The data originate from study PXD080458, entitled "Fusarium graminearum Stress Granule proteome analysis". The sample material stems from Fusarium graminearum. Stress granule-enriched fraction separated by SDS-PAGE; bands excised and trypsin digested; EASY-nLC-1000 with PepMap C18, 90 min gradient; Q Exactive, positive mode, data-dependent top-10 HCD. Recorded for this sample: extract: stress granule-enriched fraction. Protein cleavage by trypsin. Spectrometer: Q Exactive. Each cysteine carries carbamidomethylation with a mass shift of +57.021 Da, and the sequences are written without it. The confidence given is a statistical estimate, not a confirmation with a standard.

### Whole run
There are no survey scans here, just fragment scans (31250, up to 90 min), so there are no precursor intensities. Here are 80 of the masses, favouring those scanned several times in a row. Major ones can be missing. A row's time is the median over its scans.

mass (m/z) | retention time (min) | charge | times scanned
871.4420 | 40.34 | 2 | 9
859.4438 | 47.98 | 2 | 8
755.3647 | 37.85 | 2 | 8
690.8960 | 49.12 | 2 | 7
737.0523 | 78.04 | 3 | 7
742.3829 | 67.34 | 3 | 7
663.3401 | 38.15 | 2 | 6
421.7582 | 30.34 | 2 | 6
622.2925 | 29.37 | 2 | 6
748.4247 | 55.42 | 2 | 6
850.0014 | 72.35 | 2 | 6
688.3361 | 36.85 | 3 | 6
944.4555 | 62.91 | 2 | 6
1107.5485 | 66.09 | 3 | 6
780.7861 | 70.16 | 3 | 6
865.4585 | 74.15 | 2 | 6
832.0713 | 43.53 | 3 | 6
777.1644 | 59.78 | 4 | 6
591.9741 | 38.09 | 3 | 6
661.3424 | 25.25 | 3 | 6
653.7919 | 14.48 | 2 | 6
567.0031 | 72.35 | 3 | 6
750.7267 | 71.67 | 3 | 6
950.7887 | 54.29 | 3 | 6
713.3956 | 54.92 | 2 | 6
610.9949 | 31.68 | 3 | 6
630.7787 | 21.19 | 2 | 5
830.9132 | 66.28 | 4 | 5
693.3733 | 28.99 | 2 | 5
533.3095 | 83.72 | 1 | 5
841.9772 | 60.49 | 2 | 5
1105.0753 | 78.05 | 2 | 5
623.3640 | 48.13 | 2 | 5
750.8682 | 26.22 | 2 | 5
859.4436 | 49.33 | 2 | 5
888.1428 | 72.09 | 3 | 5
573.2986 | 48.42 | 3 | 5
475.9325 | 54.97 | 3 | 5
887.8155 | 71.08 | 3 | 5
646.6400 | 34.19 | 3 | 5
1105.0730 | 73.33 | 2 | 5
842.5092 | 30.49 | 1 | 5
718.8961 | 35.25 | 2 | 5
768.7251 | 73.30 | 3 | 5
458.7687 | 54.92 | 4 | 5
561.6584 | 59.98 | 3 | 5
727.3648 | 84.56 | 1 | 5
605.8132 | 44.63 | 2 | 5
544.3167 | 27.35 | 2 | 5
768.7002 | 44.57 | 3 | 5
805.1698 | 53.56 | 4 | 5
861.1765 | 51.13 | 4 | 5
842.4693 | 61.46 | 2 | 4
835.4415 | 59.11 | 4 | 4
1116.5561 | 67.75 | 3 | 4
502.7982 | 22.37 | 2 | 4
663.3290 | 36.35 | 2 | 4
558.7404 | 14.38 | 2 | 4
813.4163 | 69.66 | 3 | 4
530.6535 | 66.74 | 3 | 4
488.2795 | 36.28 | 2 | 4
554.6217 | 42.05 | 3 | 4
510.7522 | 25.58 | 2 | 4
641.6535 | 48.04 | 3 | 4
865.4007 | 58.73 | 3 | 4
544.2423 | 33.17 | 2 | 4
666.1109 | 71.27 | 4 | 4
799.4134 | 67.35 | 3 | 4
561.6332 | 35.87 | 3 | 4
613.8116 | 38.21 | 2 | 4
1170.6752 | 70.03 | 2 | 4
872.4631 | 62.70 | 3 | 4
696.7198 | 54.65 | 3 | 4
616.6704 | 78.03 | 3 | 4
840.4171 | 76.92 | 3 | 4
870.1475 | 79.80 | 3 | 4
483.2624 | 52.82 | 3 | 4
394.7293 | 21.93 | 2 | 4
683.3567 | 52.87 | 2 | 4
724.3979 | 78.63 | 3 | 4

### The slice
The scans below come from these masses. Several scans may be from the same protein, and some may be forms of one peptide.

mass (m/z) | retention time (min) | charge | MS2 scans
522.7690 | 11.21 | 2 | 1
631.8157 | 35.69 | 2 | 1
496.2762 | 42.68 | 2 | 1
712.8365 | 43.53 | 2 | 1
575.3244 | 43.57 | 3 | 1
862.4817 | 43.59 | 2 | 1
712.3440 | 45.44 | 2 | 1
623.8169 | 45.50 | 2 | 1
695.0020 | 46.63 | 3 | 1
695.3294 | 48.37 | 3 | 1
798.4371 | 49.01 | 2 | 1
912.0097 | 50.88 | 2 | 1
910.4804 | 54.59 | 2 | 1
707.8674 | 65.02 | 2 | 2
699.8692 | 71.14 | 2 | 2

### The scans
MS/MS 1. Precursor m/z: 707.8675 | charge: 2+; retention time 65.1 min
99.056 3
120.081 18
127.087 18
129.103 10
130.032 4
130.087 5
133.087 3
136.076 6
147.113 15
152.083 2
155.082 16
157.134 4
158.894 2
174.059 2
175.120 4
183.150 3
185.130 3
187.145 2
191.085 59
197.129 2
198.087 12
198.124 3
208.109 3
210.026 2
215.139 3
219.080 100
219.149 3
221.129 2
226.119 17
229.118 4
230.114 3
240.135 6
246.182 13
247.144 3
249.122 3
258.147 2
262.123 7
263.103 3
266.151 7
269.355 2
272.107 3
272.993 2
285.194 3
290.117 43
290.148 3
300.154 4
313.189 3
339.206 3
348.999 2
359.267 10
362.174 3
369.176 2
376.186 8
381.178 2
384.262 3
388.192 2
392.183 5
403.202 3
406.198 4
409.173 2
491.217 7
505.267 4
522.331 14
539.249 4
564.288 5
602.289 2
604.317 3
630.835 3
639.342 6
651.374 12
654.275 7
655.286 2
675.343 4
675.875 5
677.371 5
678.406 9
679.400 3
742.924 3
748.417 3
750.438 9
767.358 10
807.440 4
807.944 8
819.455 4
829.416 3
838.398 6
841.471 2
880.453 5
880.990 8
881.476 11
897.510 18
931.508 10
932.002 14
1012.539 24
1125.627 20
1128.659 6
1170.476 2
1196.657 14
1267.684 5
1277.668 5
Assignment: M[Oxidation]AALDFVEYLVK
Confidence in the match: high
Source protein: Elongation factor 3 (FUG_LOCUS416569, A0A2H3GMK4, Gibberella zeae)
Peak labels: Imm-F (120.081), y1-H2O+ (129.103), y1-NH3+ (130.087), Imm-Y (136.076), y1+ (147.113), b2-CH4SO+ (155.082), int. AL-CO (157.134), int. AL (185.130), a2+ (191.085), b2+ (219.080), int. FV-CO (219.149), b3-CH4SO+ (226.119), int. LD (229.118), y2+ (246.182), int. FV (247.144), a3+ (262.123), int. DF (263.103), b3-H2O+ (272.107), b3+ (290.117), int. ALD (300.154), b4-CH4SO+ (339.206), y3+ (359.267), int. DFV (362.174), int. LDF (376.186), int. VEY (392.183), b4+ (403.202), int. EYL (406.198), int. DFVE (491.217), int. VEYL (505.267), y4+ (522.331), int. FVEY (539.249), y5+ (651.374), prec-CH4SO++ (675.875), y6+ (750.438), b8-CH4SO+ (829.416), y7+ (897.510), y8+ (1012.539), y9+ (1125.627), y10+ (1196.657), y11+ (1267.684)
Probable co-eluting peptide: GSITFEEARPVLAAIFNAGR/3 at m/z 707.05, with y1+ (175.120), b3+ (258.147), y5+ (564.288), y6+ (677.371), y8+ (819.455), y11+ (1128.659)

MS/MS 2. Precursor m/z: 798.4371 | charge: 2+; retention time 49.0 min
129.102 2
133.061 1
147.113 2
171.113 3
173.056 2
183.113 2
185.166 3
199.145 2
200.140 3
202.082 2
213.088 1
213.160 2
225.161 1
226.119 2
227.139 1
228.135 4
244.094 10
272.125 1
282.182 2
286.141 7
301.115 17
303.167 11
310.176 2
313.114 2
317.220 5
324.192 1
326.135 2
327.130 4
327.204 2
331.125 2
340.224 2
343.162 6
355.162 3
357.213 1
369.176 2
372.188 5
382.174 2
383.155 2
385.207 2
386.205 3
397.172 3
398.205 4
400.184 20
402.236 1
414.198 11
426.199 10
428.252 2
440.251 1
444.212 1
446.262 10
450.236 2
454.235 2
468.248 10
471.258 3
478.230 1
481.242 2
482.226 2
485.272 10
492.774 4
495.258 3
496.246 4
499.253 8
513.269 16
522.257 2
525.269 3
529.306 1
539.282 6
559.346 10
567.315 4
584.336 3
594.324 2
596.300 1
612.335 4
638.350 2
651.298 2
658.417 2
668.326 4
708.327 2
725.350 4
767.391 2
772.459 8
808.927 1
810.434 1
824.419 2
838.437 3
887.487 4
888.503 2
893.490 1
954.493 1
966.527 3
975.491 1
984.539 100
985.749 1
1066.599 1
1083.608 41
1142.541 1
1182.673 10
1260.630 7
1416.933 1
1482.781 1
Assignment: IGDQVVPDNVIEGLK
Confidence in the match: high
Source protein: Elongation factor 3 (FUG_LOCUS416569, A0A2H3GMK4, Gibberella zeae)
Peak labels: y1-H2O+ (129.102), y1+ (147.113), b2+ (171.113), int. GD (173.056), int. VI-CO (185.166), int. VV (199.145), int. QV-CO (200.140), int. PD (213.088), int. VI (213.160), int. QV (228.135), int. DQ (244.094), b3+ (286.141), int. GDQ (301.115), y3+ (317.220), int. PDN (327.130), int. QVV (327.204), int. DQV (343.162), a4+ (386.205), b4-NH3+ (397.172), int. GDQV (400.184), b4+ (414.198), int. VPDN (426.199), y4-H2O+ (428.252), y4+ (446.262), a5+ (485.272), y9++ (492.774), b5-H2O+ (495.258), b5-NH3+ (496.246), b5+ (513.269), int. PDNVI (539.282), y5+ (559.346), b6-H2O+ (594.324), b6+ (612.335), y6+ (658.417), int. PDNVIE (668.326), y7+ (772.459), b8+ (824.419), y8+ (887.487), y9-H2O+ (966.527), y9+ (984.539), y10+ (1083.608), y11+ (1182.673), y14+ (1482.781)

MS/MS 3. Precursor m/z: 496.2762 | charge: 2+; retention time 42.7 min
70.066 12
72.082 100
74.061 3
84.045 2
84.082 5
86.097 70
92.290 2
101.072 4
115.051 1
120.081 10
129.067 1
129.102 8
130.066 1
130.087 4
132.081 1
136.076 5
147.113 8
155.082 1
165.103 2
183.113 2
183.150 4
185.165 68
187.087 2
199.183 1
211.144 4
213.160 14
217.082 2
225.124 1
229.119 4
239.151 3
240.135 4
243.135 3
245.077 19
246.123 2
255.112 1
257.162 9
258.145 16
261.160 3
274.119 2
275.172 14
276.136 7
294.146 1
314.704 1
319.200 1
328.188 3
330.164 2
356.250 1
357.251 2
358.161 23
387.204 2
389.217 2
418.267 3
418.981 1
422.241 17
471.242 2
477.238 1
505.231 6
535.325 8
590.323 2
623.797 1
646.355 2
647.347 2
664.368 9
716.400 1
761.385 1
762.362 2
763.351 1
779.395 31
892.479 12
Assignment: VLDELFQK
Confidence in the match: high
Source protein: Elongation factor 3 (FUG_LOCUS416569, A0A2H3GMK4, Gibberella zeae)
Peak labels: Imm-V (72.082), Imm-E-H2O (84.045), Imm-K-NH3 (84.082), Imm-L/I (86.097), Imm-Q (101.072), Imm-F (120.081), y1-H2O+ (129.102), y1-NH3+ (130.087), y1+ (147.113), a2+ (185.165), b2+ (213.160), int. DE-CO (217.082), int. EL-H2O (225.124), int. LD (229.119), int. EL (243.135), int. DE (245.077), y2-H2O+ (257.162), y2-NH3+ (258.145), int. LF (261.160), y2+ (275.172), int. FQ (276.136), b3+ (328.188), int. LDE (358.161), int. LFQ (389.217), y3+ (422.241), int. LDEL (471.242), int. DELF (505.231), y4+ (535.325), y5-H2O+ (646.355), y5-NH3+ (647.347), y5+ (664.368), y6-H2O+ (761.385), y6-NH3+ (762.362), y6+ (779.395), y7+ (892.479)

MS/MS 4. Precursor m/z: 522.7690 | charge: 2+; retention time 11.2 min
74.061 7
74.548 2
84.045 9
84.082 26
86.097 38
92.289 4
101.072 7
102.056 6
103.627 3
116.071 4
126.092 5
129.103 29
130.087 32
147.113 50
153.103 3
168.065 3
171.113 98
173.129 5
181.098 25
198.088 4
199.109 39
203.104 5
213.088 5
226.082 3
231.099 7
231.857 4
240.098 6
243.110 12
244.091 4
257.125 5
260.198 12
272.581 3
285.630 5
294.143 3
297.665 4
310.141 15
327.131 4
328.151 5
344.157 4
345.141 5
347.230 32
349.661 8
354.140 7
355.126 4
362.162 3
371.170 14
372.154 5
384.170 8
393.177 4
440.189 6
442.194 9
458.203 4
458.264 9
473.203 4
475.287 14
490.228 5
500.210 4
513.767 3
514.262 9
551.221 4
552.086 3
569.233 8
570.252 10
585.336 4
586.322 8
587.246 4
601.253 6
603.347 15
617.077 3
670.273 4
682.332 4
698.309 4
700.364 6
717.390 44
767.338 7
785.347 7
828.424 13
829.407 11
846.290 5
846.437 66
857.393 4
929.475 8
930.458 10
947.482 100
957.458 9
Assignment: PTENQQSIK
Confidence in the match: high
Source protein: Elongation factor 3 (FUG_LOCUS416569, A0A2H3GMK4, Gibberella zeae)
Peak labels: Imm-T (74.061), Imm-E-H2O (84.045), Imm-K-NH3 (84.082), Imm-L/I (86.097), Imm-Q (101.072), Imm-E (102.056), y1-H2O+ (129.103), y1-NH3+ (130.087), y1+ (147.113), a2+ (171.113), b2-H2O+ (181.098), b2+ (199.109), int. TE-CO (203.104), int. TE-H2O (213.088), int. EN-H2O (226.082), int. TE (231.099), int. NQ (243.110), int. EN (244.091), int. QQ (257.125), y2+ (260.198), b3-H2O+ (310.141), int. TEN-H2O (327.131), b3+ (328.151), int. QQS (344.157), int. TEN (345.141), y3+ (347.230), int. ENQ-H2O (354.140), int. NQQ (371.170), int. ENQ (372.154), b4+ (442.194), int. NQQS (458.203), y4-NH3+ (458.264), int. TENQ (473.203), y4+ (475.287), int. ENQQ (500.210), prec-H2O++ (513.767), prec-NH3++ (514.262), b5+ (570.252), y5-H2O+ (585.336), y5-NH3+ (586.322), y5+ (603.347), b6+ (698.309), y6-NH3+ (700.364), y6+ (717.390), b7-H2O+ (767.338), b7+ (785.347), y7-H2O+ (828.424), y7-NH3+ (829.407), y7+ (846.437), y8-H2O+ (929.475), y8-NH3+ (930.458), y8+ (947.482)

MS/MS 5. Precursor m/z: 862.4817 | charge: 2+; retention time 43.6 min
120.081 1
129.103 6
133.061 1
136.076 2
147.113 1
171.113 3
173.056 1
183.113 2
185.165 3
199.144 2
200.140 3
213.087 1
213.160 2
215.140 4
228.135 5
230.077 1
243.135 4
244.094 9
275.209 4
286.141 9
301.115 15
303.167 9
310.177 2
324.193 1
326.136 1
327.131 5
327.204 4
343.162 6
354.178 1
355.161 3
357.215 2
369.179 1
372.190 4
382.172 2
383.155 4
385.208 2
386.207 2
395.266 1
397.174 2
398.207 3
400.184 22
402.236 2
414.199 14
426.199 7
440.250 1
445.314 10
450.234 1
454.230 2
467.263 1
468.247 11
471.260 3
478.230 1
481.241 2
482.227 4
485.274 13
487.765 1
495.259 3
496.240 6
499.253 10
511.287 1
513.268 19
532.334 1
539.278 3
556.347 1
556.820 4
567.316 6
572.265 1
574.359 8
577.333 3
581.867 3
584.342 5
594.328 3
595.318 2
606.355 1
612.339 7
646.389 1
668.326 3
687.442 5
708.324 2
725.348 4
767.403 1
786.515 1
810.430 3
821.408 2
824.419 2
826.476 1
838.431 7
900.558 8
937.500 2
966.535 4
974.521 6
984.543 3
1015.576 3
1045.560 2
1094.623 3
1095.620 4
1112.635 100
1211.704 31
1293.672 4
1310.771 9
Against scan 2, this peptide measures about 128.09 Da heavier. Shared peaks include that scan's b2+, b3+, b4+, b5+, b6+, b8+ and y1+. Moved by the same mass: scan 2's y3+ to 445.314 (y4+ here), y4+ to 574.359 (y5+ here), y5+ to 687.442 (y6+ here), y6+ to 786.515 (y7+ here), y7+ to 900.558 (y8+ here).
Assignment: IGDQVVPDNVIEGLKK
Confidence in the match: high
Source protein: Elongation factor 3 (FUG_LOCUS416569, A0A2H3GMK4, Gibberella zeae)
Peak labels: y1-H2O+ (129.103), y1+ (147.113), b2+ (171.113), int. GD (173.056), int. VI-CO (185.165), int. VV (199.144), int. QV-CO (200.140), int. PD (213.087), int. VI (213.160), int. IE-CO (215.140), int. QV (228.135), int. DN (230.077), int. IE (243.135), int. DQ (244.094), y2+ (275.209), b3+ (286.141), int. GDQ (301.115), int. PDN (327.131), int. QVV (327.204), int. DQV (343.162), a4+ (386.207), b4-NH3+ (397.174), int. GDQV (400.184), b4+ (414.199), int. VPDN (426.199), y4+ (445.314), a5+ (485.274), b5-H2O+ (495.259), b5-NH3+ (496.240), b5+ (513.268), y5-H2O+ (556.347), y10++ (556.820), y5+ (574.359), a6+ (584.342), b6-H2O+ (594.328), y11++ (606.355), b6+ (612.339), int. PDNVIE (668.326), y6+ (687.442), y7+ (786.515), b8+ (824.419), y8+ (900.558), y9+ (1015.576), y10-H2O+ (1094.623), y10-H2O+ M+1 (1095.620), y10+ (1112.635), y11+ (1211.704), y12+ (1310.771)

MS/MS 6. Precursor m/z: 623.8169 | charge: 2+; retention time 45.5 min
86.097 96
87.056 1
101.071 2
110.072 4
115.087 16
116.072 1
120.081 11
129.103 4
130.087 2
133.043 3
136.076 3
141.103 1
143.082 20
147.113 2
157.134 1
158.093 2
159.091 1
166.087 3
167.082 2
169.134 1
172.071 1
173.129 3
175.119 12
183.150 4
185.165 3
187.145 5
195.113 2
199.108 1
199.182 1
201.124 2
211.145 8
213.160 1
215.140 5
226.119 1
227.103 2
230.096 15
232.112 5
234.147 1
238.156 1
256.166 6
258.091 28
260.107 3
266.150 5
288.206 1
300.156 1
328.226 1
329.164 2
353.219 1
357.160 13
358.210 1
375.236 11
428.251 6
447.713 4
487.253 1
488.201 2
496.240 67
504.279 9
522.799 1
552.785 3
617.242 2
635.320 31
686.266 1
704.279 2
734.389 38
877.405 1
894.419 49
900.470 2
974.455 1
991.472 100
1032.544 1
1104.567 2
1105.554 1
Assignment: AALPCVMESIR
Confidence in the match: high
Source protein: Elongation factor 3 (FUG_LOCUS416569, A0A2H3GMK4, Gibberella zeae)
Peak labels: Imm-L/I (86.097), a2+ (115.087), Imm-C(cam) (133.043), b2+ (143.082), y1-NH3+ (158.093), int. SI-CO (173.129), y1+ (175.119), int. LP-CO (183.150), int. SI (201.124), int. LP (211.145), int. PC-CO (230.096), int. CV-CO (232.112), b3-H2O+ (238.156), b3+ (256.166), int. PC (258.091), int. CV (260.107), y2+ (288.206), b4+ (353.219), int. PCV (357.160), y3-NH3+ (358.210), y3+ (375.236), y7++ (447.713), y4-NH3+ (487.253), int. PCVM (488.201), y8++ (496.240), y4+ (504.279), y9++ (552.785), int. PCVME (617.242), y5+ (635.320), int. PCVMES (704.279), y6+ (734.389), y7+ (894.419), y8-NH3+ (974.455), y8+ (991.472)

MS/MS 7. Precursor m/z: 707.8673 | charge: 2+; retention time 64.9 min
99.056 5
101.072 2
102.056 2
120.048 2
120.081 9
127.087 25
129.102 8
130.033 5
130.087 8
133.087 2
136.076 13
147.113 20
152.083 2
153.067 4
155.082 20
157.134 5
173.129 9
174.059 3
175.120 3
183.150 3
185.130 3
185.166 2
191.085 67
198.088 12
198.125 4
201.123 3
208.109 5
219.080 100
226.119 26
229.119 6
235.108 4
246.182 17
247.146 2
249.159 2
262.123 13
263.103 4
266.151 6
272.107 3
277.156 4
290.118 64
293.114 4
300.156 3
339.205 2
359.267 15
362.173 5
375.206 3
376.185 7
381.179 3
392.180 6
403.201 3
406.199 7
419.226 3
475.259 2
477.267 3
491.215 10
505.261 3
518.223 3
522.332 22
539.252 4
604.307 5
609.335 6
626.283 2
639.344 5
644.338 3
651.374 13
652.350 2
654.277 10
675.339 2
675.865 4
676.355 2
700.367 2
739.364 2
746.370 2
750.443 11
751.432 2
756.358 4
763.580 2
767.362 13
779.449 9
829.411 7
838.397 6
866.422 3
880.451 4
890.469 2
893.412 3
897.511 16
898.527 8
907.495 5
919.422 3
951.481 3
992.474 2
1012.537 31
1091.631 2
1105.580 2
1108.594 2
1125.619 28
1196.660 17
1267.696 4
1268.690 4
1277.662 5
Same precursor as scan 1 and at about the same time. Shared peaks include that scan's y4+, y5+, y6+, y7+, y8+, y9+, y10+ and y11+.
Assignment: M[Oxidation]AALDFVEYLVK
Confidence in the match: high
Source protein: Elongation factor 3 (FUG_LOCUS416569, A0A2H3GMK4, Gibberella zeae)
Peak labels: Imm-E (102.056), a1+ (120.048), Imm-F (120.081), y1-H2O+ (129.102), y1-NH3+ (130.087), Imm-Y (136.076), y1+ (147.113), b2-CH4SO+ (155.082), int. AL-CO (157.134), int. AL (185.130), a2+ (191.085), int. LD-CO (201.123), b2+ (219.080), b3-CH4SO+ (226.119), int. LD (229.119), int. DF-CO (235.108), y2+ (246.182), int. FV (247.146), int. YL-CO (249.159), a3+ (262.123), int. DF (263.103), b3-H2O+ (272.107), int. YL (277.156), b3+ (290.118), int. EY (293.114), int. ALD (300.156), b4-CH4SO+ (339.205), y3+ (359.267), int. DFV (362.173), a4+ (375.206), int. LDF (376.185), int. VEY (392.180), b4+ (403.201), int. EYL (406.199), int. LDFV (475.259), int. DFVE (491.215), y4+ (522.332), int. FVEY (539.252), y5+ (651.374), b7-CH4SO+ (700.367), y6+ (750.443), b8-CH4SO+ (829.411), b8+ (893.412), y7+ (897.511), b9-CH4SO+ (992.474), y8+ (1012.537), y9-NH3+ (1108.594), y9+ (1125.619), y10+ (1196.660), y11+ (1267.696), y11+ M+1 (1268.690)

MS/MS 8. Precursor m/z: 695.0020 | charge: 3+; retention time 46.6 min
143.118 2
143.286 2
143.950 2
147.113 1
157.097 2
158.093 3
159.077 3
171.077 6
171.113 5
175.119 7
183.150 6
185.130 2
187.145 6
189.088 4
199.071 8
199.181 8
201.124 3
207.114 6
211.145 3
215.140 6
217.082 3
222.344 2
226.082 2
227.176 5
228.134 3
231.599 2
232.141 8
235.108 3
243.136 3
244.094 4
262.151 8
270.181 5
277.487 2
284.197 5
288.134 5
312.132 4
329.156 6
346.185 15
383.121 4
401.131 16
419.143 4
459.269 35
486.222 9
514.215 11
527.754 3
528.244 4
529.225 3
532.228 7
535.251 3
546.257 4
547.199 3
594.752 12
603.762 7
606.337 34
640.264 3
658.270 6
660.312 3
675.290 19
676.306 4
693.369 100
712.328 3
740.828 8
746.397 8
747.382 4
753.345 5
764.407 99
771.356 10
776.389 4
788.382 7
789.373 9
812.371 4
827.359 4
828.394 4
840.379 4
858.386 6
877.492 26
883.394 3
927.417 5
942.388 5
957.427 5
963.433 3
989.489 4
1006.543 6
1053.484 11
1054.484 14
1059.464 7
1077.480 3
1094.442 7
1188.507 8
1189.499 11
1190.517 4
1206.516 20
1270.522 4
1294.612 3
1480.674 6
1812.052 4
Assignment: ESSDIKESSNELASFINGR
Confidence in the match: high
Source protein: Elongation factor 3 (FUG_LOCUS416569, A0A2H3GMK4, Gibberella zeae)
Peak labels: y1-NH3+ (158.093), int. AS (159.077), y1+ (175.119), int. LA (185.130), a2+ (189.088), b2-H2O+ (199.071), int. SF-CO (207.114), int. EL-CO (215.140), b2+ (217.082), int. NE-H2O (226.082), int. IN (228.134), y2+ (232.141), int. SF (235.108), int. EL (243.136), int. NE (244.094), y3-NH3+ (329.156), y3+ (346.185), b4-H2O+ (401.131), b4+ (419.143), y4+ (459.269), b5-H2O+ (514.215), b5+ (532.228), b11-H2O++ (594.752), b11++ (603.762), y5+ (606.337), y6+ (693.369), y7-H2O+ (746.397), y7-NH3+ (747.382), y7+ (764.407), b7-H2O+ (771.356), y14++ (776.389), b7+ (789.373), b8-H2O+ (858.386), y8+ (877.492), b9+ (963.433), y9+ (1006.543), b10-H2O+ (1059.464), b10+ (1077.480), b11-H2O+ (1188.507), b11-NH3+ (1189.499), b11+ (1206.516)

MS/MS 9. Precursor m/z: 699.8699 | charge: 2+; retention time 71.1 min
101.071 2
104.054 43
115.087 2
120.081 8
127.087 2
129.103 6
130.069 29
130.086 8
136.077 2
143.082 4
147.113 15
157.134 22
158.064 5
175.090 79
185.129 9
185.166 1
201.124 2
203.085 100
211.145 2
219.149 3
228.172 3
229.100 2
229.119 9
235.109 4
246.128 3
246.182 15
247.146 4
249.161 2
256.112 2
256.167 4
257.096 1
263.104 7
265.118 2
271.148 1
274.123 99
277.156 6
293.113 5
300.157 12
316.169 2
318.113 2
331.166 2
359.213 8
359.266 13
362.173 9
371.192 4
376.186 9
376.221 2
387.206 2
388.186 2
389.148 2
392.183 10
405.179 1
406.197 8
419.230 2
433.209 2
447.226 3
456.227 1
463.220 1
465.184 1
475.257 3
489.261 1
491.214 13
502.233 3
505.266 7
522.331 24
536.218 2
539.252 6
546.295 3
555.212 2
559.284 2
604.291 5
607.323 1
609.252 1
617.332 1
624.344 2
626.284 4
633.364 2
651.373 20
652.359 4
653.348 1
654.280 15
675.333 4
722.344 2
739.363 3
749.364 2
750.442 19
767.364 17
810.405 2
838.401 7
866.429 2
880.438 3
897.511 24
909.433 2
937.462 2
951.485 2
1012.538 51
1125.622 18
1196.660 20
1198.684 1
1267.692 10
Compared with scan 7, this peptide measures about 15.99 Da lighter. The peaks in common include scan 7's y4+, y5+, y6+, y7+, y8+, y9+, y10+ and y11+. Shifted by that mass: that scan's b2+ to 203.085, b3+ to 274.123, b4+ to 387.206.
Assignment: MAALDFVEYLVK
Confidence in the match: high
Source protein: Elongation factor 3 (FUG_LOCUS416569, A0A2H3GMK4, Gibberella zeae)
Peak labels: Imm-M (104.054), int. AA-CO (115.087), Imm-F (120.081), y1-H2O+ (129.103), y1-NH3+ (130.086), Imm-Y (136.077), int. AA (143.082), y1+ (147.113), int. AL-CO (157.134), a2+ (175.090), int. AL (185.129), int. LD-CO (201.124), b2+ (203.085), int. FV-CO (219.149), y2-H2O+ (228.172), int. LD (229.119), int. DF-CO (235.109), a3+ (246.128), y2+ (246.182), int. FV (247.146), int. YL-CO (249.161), b3-H2O+ (256.112), int. AAL (256.167), int. DF (263.104), int. EY-CO (265.118), b3+ (274.123), int. YL (277.156), int. EY (293.113), int. ALD (300.157), a4+ (359.213), y3+ (359.266), int. DFV (362.173), int. AALD (371.192), int. LDF (376.186), b4+ (387.206), int. EYL-H2O (388.186), int. VEY (392.183), int. EYL (406.197), int. ALDF (447.226), int. LDFV (475.257), int. DFVE (491.214), b5+ (502.233), int. VEYL (505.266), y4+ (522.331), int. FVEY (539.252), y5-H2O+ (633.364), y5+ (651.373), y6+ (750.442), y7+ (897.511), y8+ (1012.538), y9+ (1125.622), y10+ (1196.660), y11+ (1267.692)

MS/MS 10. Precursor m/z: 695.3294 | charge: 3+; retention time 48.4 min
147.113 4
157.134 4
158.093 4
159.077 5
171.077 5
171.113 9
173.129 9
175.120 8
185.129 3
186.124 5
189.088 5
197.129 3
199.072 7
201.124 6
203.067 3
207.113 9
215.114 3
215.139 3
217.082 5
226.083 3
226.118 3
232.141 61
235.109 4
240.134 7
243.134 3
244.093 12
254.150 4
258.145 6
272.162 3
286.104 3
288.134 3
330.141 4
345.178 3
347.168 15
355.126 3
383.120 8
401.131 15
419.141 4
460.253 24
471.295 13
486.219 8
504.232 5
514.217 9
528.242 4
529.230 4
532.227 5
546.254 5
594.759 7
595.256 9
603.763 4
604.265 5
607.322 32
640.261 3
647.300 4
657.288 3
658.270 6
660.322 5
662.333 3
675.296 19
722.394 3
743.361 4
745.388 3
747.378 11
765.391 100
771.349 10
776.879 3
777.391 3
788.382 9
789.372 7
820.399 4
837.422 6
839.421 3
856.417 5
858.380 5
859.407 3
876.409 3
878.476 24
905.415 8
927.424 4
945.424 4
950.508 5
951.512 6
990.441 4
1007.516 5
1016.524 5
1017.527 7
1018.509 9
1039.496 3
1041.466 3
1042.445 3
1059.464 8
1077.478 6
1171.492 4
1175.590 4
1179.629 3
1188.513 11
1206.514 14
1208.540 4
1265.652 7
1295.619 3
Against scan 8, the neutral mass is about 0.98 Da heavier. The peaks in common include that scan's b4+, b5+, b7+, b10+, b11+, b11++, y1+ and y2+. Shifted by that mass: scan 8's y3+ to 347.168, y4+ to 460.253, y5+ to 607.322, y7+ to 765.391, y8+ to 878.476.
Assignment: ESSDIKESSNELASFIN[Deamidated]GR
Confidence in the match: high
Source protein: Elongation factor 3 (FUG_LOCUS416569, A0A2H3GMK4, Gibberella zeae)
Peak labels: int. LA-CO (157.134), y1-NH3+ (158.093), int. AS (159.077), y1+ (175.120), int. LA (185.129), a2+ (189.088), b2-H2O+ (199.072), int. SD (203.067), int. SF-CO (207.113), y2-NH3+ (215.114), int. EL-CO (215.139), b2+ (217.082), int. NE-H2O (226.083), y2+ (232.141), int. SF (235.109), int. KE-H2O (240.134), int. EL (243.134), int. NE (244.093), int. LAS-H2O (254.150), int. KE (258.145), int. LAS (272.162), b3-H2O+ (286.104), y3-NH3+ (330.141), int. KES (345.178), y3+ (347.168), b4-H2O+ (401.131), b4+ (419.141), y4+ (460.253), a5+ (504.232), b5-H2O+ (514.217), b5+ (532.227), b11-H2O++ (594.759), b11-H2O++ M+1 (595.256), b11++ (603.763), b11++ M+1 (604.265), y5+ (607.322), b6+ (660.322), y7-H2O+ (747.378), y7+ (765.391), b7-H2O+ (771.349), y14++ (776.879), b7+ (789.372), b8-H2O+ (858.380), y8+ (878.476), b9-H2O+ (945.424), y9+ (1007.516), b10-H2O+ (1059.464), b10+ (1077.478), b11-H2O+ (1188.513), b11+ (1206.514), y12+ (1295.619)

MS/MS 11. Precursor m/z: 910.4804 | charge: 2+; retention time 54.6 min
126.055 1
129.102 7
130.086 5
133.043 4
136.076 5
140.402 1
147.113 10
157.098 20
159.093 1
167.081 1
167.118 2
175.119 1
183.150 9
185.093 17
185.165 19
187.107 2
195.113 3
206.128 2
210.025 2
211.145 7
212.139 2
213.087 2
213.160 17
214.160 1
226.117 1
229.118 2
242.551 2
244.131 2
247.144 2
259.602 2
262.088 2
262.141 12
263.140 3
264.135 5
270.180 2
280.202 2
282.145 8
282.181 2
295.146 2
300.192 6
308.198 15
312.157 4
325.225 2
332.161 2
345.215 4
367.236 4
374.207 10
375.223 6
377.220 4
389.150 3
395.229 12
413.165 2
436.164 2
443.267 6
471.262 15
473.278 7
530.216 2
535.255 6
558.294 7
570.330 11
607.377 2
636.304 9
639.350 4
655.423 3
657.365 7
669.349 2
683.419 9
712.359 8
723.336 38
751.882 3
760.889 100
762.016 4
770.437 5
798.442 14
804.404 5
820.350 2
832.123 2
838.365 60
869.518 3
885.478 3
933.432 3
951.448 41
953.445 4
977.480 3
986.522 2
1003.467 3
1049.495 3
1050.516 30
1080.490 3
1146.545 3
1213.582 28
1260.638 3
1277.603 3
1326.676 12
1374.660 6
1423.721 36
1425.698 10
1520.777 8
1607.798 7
Assignment: unassigned

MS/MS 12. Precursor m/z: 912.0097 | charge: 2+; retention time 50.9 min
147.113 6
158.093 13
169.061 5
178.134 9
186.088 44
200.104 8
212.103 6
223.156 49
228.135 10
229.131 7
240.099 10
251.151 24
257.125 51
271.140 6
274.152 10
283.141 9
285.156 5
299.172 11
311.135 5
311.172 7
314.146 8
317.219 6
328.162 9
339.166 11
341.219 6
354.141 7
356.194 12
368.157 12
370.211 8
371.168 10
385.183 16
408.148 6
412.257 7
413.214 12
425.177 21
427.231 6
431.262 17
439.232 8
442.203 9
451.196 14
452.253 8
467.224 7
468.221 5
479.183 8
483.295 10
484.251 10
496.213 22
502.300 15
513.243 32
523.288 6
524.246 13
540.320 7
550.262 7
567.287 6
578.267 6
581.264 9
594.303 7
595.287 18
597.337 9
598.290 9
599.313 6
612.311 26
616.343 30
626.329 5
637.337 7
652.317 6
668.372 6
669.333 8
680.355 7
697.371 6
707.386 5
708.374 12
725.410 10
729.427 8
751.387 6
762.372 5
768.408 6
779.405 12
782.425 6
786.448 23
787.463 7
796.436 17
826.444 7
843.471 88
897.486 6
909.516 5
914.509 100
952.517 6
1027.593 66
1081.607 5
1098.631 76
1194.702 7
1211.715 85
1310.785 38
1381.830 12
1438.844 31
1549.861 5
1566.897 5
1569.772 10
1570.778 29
Assignment: NAAQGAVLAIAGGINANAVK
Confidence in the match: high
Source protein: Elongation factor 3 (FUG_LOCUS416569, A0A2H3GMK4, Gibberella zeae)
Peak labels: y1+ (147.113), a2+ (158.093), b2-NH3+ (169.061), b2+ (186.088), int. AQ (200.104), int. IN (228.135), a3+ (229.131), b3-NH3+ (240.099), b3+ (257.125), int. AAQ (271.140), int. GIN (285.156), int. INA (299.172), y3+ (317.219), int. AAQG (328.162), int. GAVL (341.219), int. QGAV (356.194), b4-NH3+ (368.157), int. NANA (371.168), b4+ (385.183), int. INAN (413.214), b5-NH3+ (425.177), y4+ (431.262), b5+ (442.203), b6-NH3+ (496.213), y5+ (502.300), b6+ (513.243), b7-H2O+ (594.303), b7-NH3+ (595.287), y6-NH3+ (599.313), b7+ (612.311), y6+ (616.343), b8-H2O+ (707.386), b8-NH3+ (708.374), y7+ (729.427), b9-NH3+ (779.405), y8+ (786.448), b9+ (796.436), y9-NH3+ (826.444), y9+ (843.471), y10-NH3+ (897.486), b10+ (909.516), y10+ (914.509), y11+ (1027.593), y12-NH3+ (1081.607), y12+ (1098.631), y13+ (1211.715), y14+ (1310.785), y15+ (1381.830), y16+ (1438.844), y17-NH3+ (1549.861), y17+ (1566.897)

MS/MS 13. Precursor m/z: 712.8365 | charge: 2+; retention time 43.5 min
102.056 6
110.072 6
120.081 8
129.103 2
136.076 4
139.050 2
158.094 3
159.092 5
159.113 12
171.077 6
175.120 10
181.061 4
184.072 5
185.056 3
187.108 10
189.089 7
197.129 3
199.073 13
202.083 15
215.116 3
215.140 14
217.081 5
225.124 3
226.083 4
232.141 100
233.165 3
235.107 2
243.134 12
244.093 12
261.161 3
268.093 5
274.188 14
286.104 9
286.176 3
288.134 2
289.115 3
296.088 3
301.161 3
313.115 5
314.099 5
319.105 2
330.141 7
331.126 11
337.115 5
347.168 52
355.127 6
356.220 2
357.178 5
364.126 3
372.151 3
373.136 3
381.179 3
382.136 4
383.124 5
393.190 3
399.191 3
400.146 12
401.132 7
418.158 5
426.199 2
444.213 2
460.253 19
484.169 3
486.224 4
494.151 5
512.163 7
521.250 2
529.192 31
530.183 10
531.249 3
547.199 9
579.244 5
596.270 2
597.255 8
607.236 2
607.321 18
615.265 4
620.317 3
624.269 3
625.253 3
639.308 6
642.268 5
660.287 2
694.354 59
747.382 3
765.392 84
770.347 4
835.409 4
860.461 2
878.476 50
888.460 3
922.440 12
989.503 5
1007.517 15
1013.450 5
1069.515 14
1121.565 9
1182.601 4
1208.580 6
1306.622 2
Compared with scan 10, this peptide measures about 659.31 Da lighter. Shared peaks include scan 10's y1+, y2+, y3+, y4+, y5+, y7+, y8+ and y9+. Shifted by that mass: scan 10's b11+ to 547.199 (b5+ here).
Assignment: ESSNELASFIN[Deamidated]GR
Confidence in the match: high
Source protein: Elongation factor 3 (FUG_LOCUS416569, A0A2H3GMK4, Gibberella zeae)
Peak labels: a1+ (102.056), Imm-F (120.081), y1-NH3+ (158.094), y1+ (175.120), int. SN-H2O (184.072), a2+ (189.089), b2-H2O+ (199.073), int. SN (202.083), y2-NH3+ (215.116), int. EL-CO (215.140), b2+ (217.081), int. EL-H2O (225.124), int. NE-H2O (226.083), y2+ (232.141), int. FI-CO (233.165), int. SF (235.107), int. EL (243.134), int. NE (244.093), int. FI (261.161), b3-H2O+ (286.104), int. SSN (289.115), int. SNE-H2O (313.115), y3-NH3+ (330.141), int. SNE (331.126), y3+ (347.168), int. NEL (357.178), b4-H2O+ (400.146), b4-NH3+ (401.132), b4+ (418.158), int. SNEL (444.213), y4+ (460.253), b5-H2O+ (529.192), b5+ (547.199), y5+ (607.321), y12-H2O++ (639.308), b6-H2O+ (642.268), b6+ (660.287), y6+ (694.354), y7-H2O+ (747.382), y7+ (765.392), y8-H2O+ (860.461), y8+ (878.476), y9-H2O+ (989.503), y9+ (1007.517), y10+ (1121.565)

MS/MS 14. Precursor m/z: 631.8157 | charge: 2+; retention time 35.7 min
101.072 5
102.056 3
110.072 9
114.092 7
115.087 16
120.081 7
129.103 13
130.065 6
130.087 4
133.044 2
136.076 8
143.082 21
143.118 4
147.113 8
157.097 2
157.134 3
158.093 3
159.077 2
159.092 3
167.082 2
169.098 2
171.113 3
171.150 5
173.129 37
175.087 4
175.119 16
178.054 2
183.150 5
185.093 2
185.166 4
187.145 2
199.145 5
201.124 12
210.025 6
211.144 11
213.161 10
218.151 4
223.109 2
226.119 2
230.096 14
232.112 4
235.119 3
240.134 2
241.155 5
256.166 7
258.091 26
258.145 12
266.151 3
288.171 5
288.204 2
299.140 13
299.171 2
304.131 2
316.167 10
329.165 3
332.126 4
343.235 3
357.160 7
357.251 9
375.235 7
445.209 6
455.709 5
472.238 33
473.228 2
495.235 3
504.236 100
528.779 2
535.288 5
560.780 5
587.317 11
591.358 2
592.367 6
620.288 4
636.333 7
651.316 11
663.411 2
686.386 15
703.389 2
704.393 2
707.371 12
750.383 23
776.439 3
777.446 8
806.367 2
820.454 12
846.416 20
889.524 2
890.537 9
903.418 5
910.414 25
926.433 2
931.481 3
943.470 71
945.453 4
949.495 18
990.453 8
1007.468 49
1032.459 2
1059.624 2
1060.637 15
Against scan 6, the neutral mass is about 16.00 Da heavier. The peaks in common include scan 6's b2+, b3+, y1+, y2+ and y3+. Moved by the same mass, divided by the ion's charge: scan 6's y5+ to 651.316, y6+ to 750.383, y7+ to 910.414, y7++ to 455.709, y8+ to 1007.468.
Assignment: AALPCVM[Oxidation]ESIR
Confidence in the match: high
Source protein: Elongation factor 3 (FUG_LOCUS416569, A0A2H3GMK4, Gibberella zeae)
Peak labels: Imm-E (102.056), a2+ (115.087), Imm-C(cam) (133.044), b2+ (143.082), y1-NH3+ (158.093), y1+ (175.119), b3+ (256.166), y2+ (288.204), int. PCV (357.160), y3+ (375.235), y7++ (455.709), y8-CH4SO++ (472.238), b5-H2O+ (495.235), y8++ (504.236), y9-CH4SO++ (528.779), y9++ (560.780), y5-CH4SO+ (587.317), y5+ (651.316), y6-CH4SO+ (686.386), y6+ (750.383), y7-CH4SO+ (846.416), y7+ (910.414), y8-CH4SO+ (943.470), y8+ (1007.468)

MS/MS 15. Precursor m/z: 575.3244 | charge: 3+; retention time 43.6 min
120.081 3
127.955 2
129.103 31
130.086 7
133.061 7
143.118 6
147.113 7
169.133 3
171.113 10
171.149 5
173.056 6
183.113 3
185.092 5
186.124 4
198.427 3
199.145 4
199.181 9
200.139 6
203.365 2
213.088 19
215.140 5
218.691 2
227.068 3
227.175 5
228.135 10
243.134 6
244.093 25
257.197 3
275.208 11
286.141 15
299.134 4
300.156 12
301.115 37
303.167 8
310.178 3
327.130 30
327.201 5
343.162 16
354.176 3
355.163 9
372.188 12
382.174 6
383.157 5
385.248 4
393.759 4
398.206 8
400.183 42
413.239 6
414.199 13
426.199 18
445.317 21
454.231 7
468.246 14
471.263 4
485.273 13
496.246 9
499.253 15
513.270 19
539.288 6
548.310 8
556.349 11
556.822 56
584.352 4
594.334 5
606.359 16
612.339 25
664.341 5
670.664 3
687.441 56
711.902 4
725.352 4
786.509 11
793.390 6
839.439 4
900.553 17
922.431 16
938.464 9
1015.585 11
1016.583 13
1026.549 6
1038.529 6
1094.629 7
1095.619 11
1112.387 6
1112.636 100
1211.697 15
Same neutral mass as scan 5, at another charge and at about the same time. Recurring here: that scan's y6+, y7+, y8+, y9+, y10+, y10++, y11+ and y11++.
Assignment: IGDQVVPDNVIEGLKK
Confidence in the match: high
Source protein: Elongation factor 3 (FUG_LOCUS416569, A0A2H3GMK4, Gibberella zeae)
Peak labels: y1-H2O+ (129.103), y1-NH3+ (130.086), a2+ (143.118), y1+ (147.113), b2+ (171.113), int. VV-CO (171.149), int. GD (173.056), int. PD-CO (185.092), int. VV (199.145), int. QV-CO (200.139), int. PD (213.088), int. IE-CO (215.140), int. QV (228.135), int. IE (243.134), int. DQ (244.093), y2-H2O+ (257.197), y2+ (275.208), b3+ (286.141), int. IEG (300.156), int. GDQ (301.115), int. PDN (327.130), int. QVV (327.201), int. DQV (343.162), y7-NH3++ (385.248), y7++ (393.759), int. GDQV (400.183), int. IEGL (413.239), b4+ (414.199), int. VPDN (426.199), y4+ (445.317), a5+ (485.273), b5-NH3+ (496.246), b5+ (513.270), int. PDNVI (539.288), y10-NH3++ (548.310), y5-H2O+ (556.349), y10++ (556.822), b6-H2O+ (594.334), y11++ (606.359), b6+ (612.339), y6+ (687.441), y7+ (786.509), y8+ (900.553), b9+ (938.464), y9+ (1015.585), y9+ M+1 (1016.583), y10-H2O+ (1094.629), y10-NH3+ (1095.619), y10+ (1112.636), y11+ (1211.697)

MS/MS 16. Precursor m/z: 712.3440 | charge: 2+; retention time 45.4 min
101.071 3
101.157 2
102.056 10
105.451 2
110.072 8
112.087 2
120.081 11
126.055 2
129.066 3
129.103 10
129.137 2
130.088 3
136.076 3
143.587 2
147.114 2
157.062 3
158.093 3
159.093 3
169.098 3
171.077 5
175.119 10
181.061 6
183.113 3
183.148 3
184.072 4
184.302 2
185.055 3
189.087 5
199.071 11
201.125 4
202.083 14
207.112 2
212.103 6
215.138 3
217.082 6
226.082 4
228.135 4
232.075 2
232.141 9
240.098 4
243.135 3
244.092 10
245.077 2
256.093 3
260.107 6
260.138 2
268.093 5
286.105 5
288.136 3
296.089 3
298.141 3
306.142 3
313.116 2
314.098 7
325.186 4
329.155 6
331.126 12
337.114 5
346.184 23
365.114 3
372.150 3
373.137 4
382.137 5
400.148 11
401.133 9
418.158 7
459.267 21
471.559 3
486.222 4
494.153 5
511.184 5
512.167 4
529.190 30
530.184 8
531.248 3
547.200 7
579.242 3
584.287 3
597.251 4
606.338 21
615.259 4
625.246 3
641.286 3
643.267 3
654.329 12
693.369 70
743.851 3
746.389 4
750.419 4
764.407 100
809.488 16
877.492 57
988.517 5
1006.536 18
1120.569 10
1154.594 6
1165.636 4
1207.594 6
Relative to scan 13, this peptide measures about 0.98 Da lighter. The peaks in common include scan 13's b2+, b4+, b5+, y1+ and y2+. Moved by the same mass: scan 13's y3+ to 346.184, y4+ to 459.267, y5+ to 606.338, y6+ to 693.369, y7+ to 764.407.
Assignment: ESSNELASFINGR
Confidence in the match: high
Source protein: Elongation factor 3 (FUG_LOCUS416569, A0A2H3GMK4, Gibberella zeae)
Peak labels: a1+ (102.056), Imm-R-NH3 (112.087), Imm-F (120.081), y1-NH3+ (158.093), y1+ (175.119), int. SN-H2O (184.072), a2+ (189.087), b2-H2O+ (199.071), int. SN (202.083), int. EL-CO (215.138), b2+ (217.082), int. NE-H2O (226.082), int. IN (228.135), y2+ (232.141), int. EL (243.135), int. NE (244.092), b3-H2O+ (286.105), int. SNE-H2O (313.116), y3-NH3+ (329.155), int. SNE (331.126), y3+ (346.184), b4-H2O+ (400.148), b4-NH3+ (401.133), b4+ (418.158), y4+ (459.267), b5-H2O+ (529.190), b5+ (547.200), y5+ (606.338), y6+ (693.369), y7-H2O+ (746.389), y7+ (764.407), y8+ (877.492), y9-H2O+ (988.517), y9+ (1006.536), y10+ (1120.569)

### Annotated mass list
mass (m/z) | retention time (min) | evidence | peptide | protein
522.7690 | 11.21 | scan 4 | PTENQQSIK | Elongation factor 3 (A0A2H3GMK4)
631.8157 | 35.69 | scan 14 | AALPCVM[Oxidation]ESIR | Elongation factor 3 (A0A2H3GMK4)
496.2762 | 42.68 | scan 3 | VLDELFQK | Elongation factor 3 (A0A2H3GMK4)
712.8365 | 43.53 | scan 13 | ESSNELASFIN[Deamidated]GR | Elongation factor 3 (A0A2H3GMK4)
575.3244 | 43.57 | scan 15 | IGDQVVPDNVIEGLKK | Elongation factor 3 (A0A2H3GMK4)
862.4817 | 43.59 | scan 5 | IGDQVVPDNVIEGLKK | Elongation factor 3 (A0A2H3GMK4)
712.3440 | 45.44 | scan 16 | ESSNELASFINGR | Elongation factor 3 (A0A2H3GMK4)
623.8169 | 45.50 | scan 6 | AALPCVMESIR | Elongation factor 3 (A0A2H3GMK4)
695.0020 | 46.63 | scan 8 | ESSDIKESSNELASFINGR | Elongation factor 3 (A0A2H3GMK4)
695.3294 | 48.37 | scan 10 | ESSDIKESSNELASFIN[Deamidated]GR | Elongation factor 3 (A0A2H3GMK4)
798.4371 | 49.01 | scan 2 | IGDQVVPDNVIEGLK | Elongation factor 3 (A0A2H3GMK4)
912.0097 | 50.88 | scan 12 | NAAQGAVLAIAGGINANAVK | Elongation factor 3 (A0A2H3GMK4)
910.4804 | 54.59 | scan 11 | unknown | -
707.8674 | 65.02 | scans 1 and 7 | M[Oxidation]AALDFVEYLVK | Elongation factor 3 (A0A2H3GMK4)
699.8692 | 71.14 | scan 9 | MAALDFVEYLVK | Elongation factor 3 (A0A2H3GMK4)

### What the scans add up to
- Scans 1, 2, 3, 4, 5, 6, 7, 8, 9, 10, 12, 13, 14, 15 and 16: 9 peptides of Elongation factor 3 (FUG_LOCUS416569, A0A2H3GMK4, Gibberella zeae). These scans cover residues 2-18, 24-58, 113-143 and 152-163 of its 1055 residues.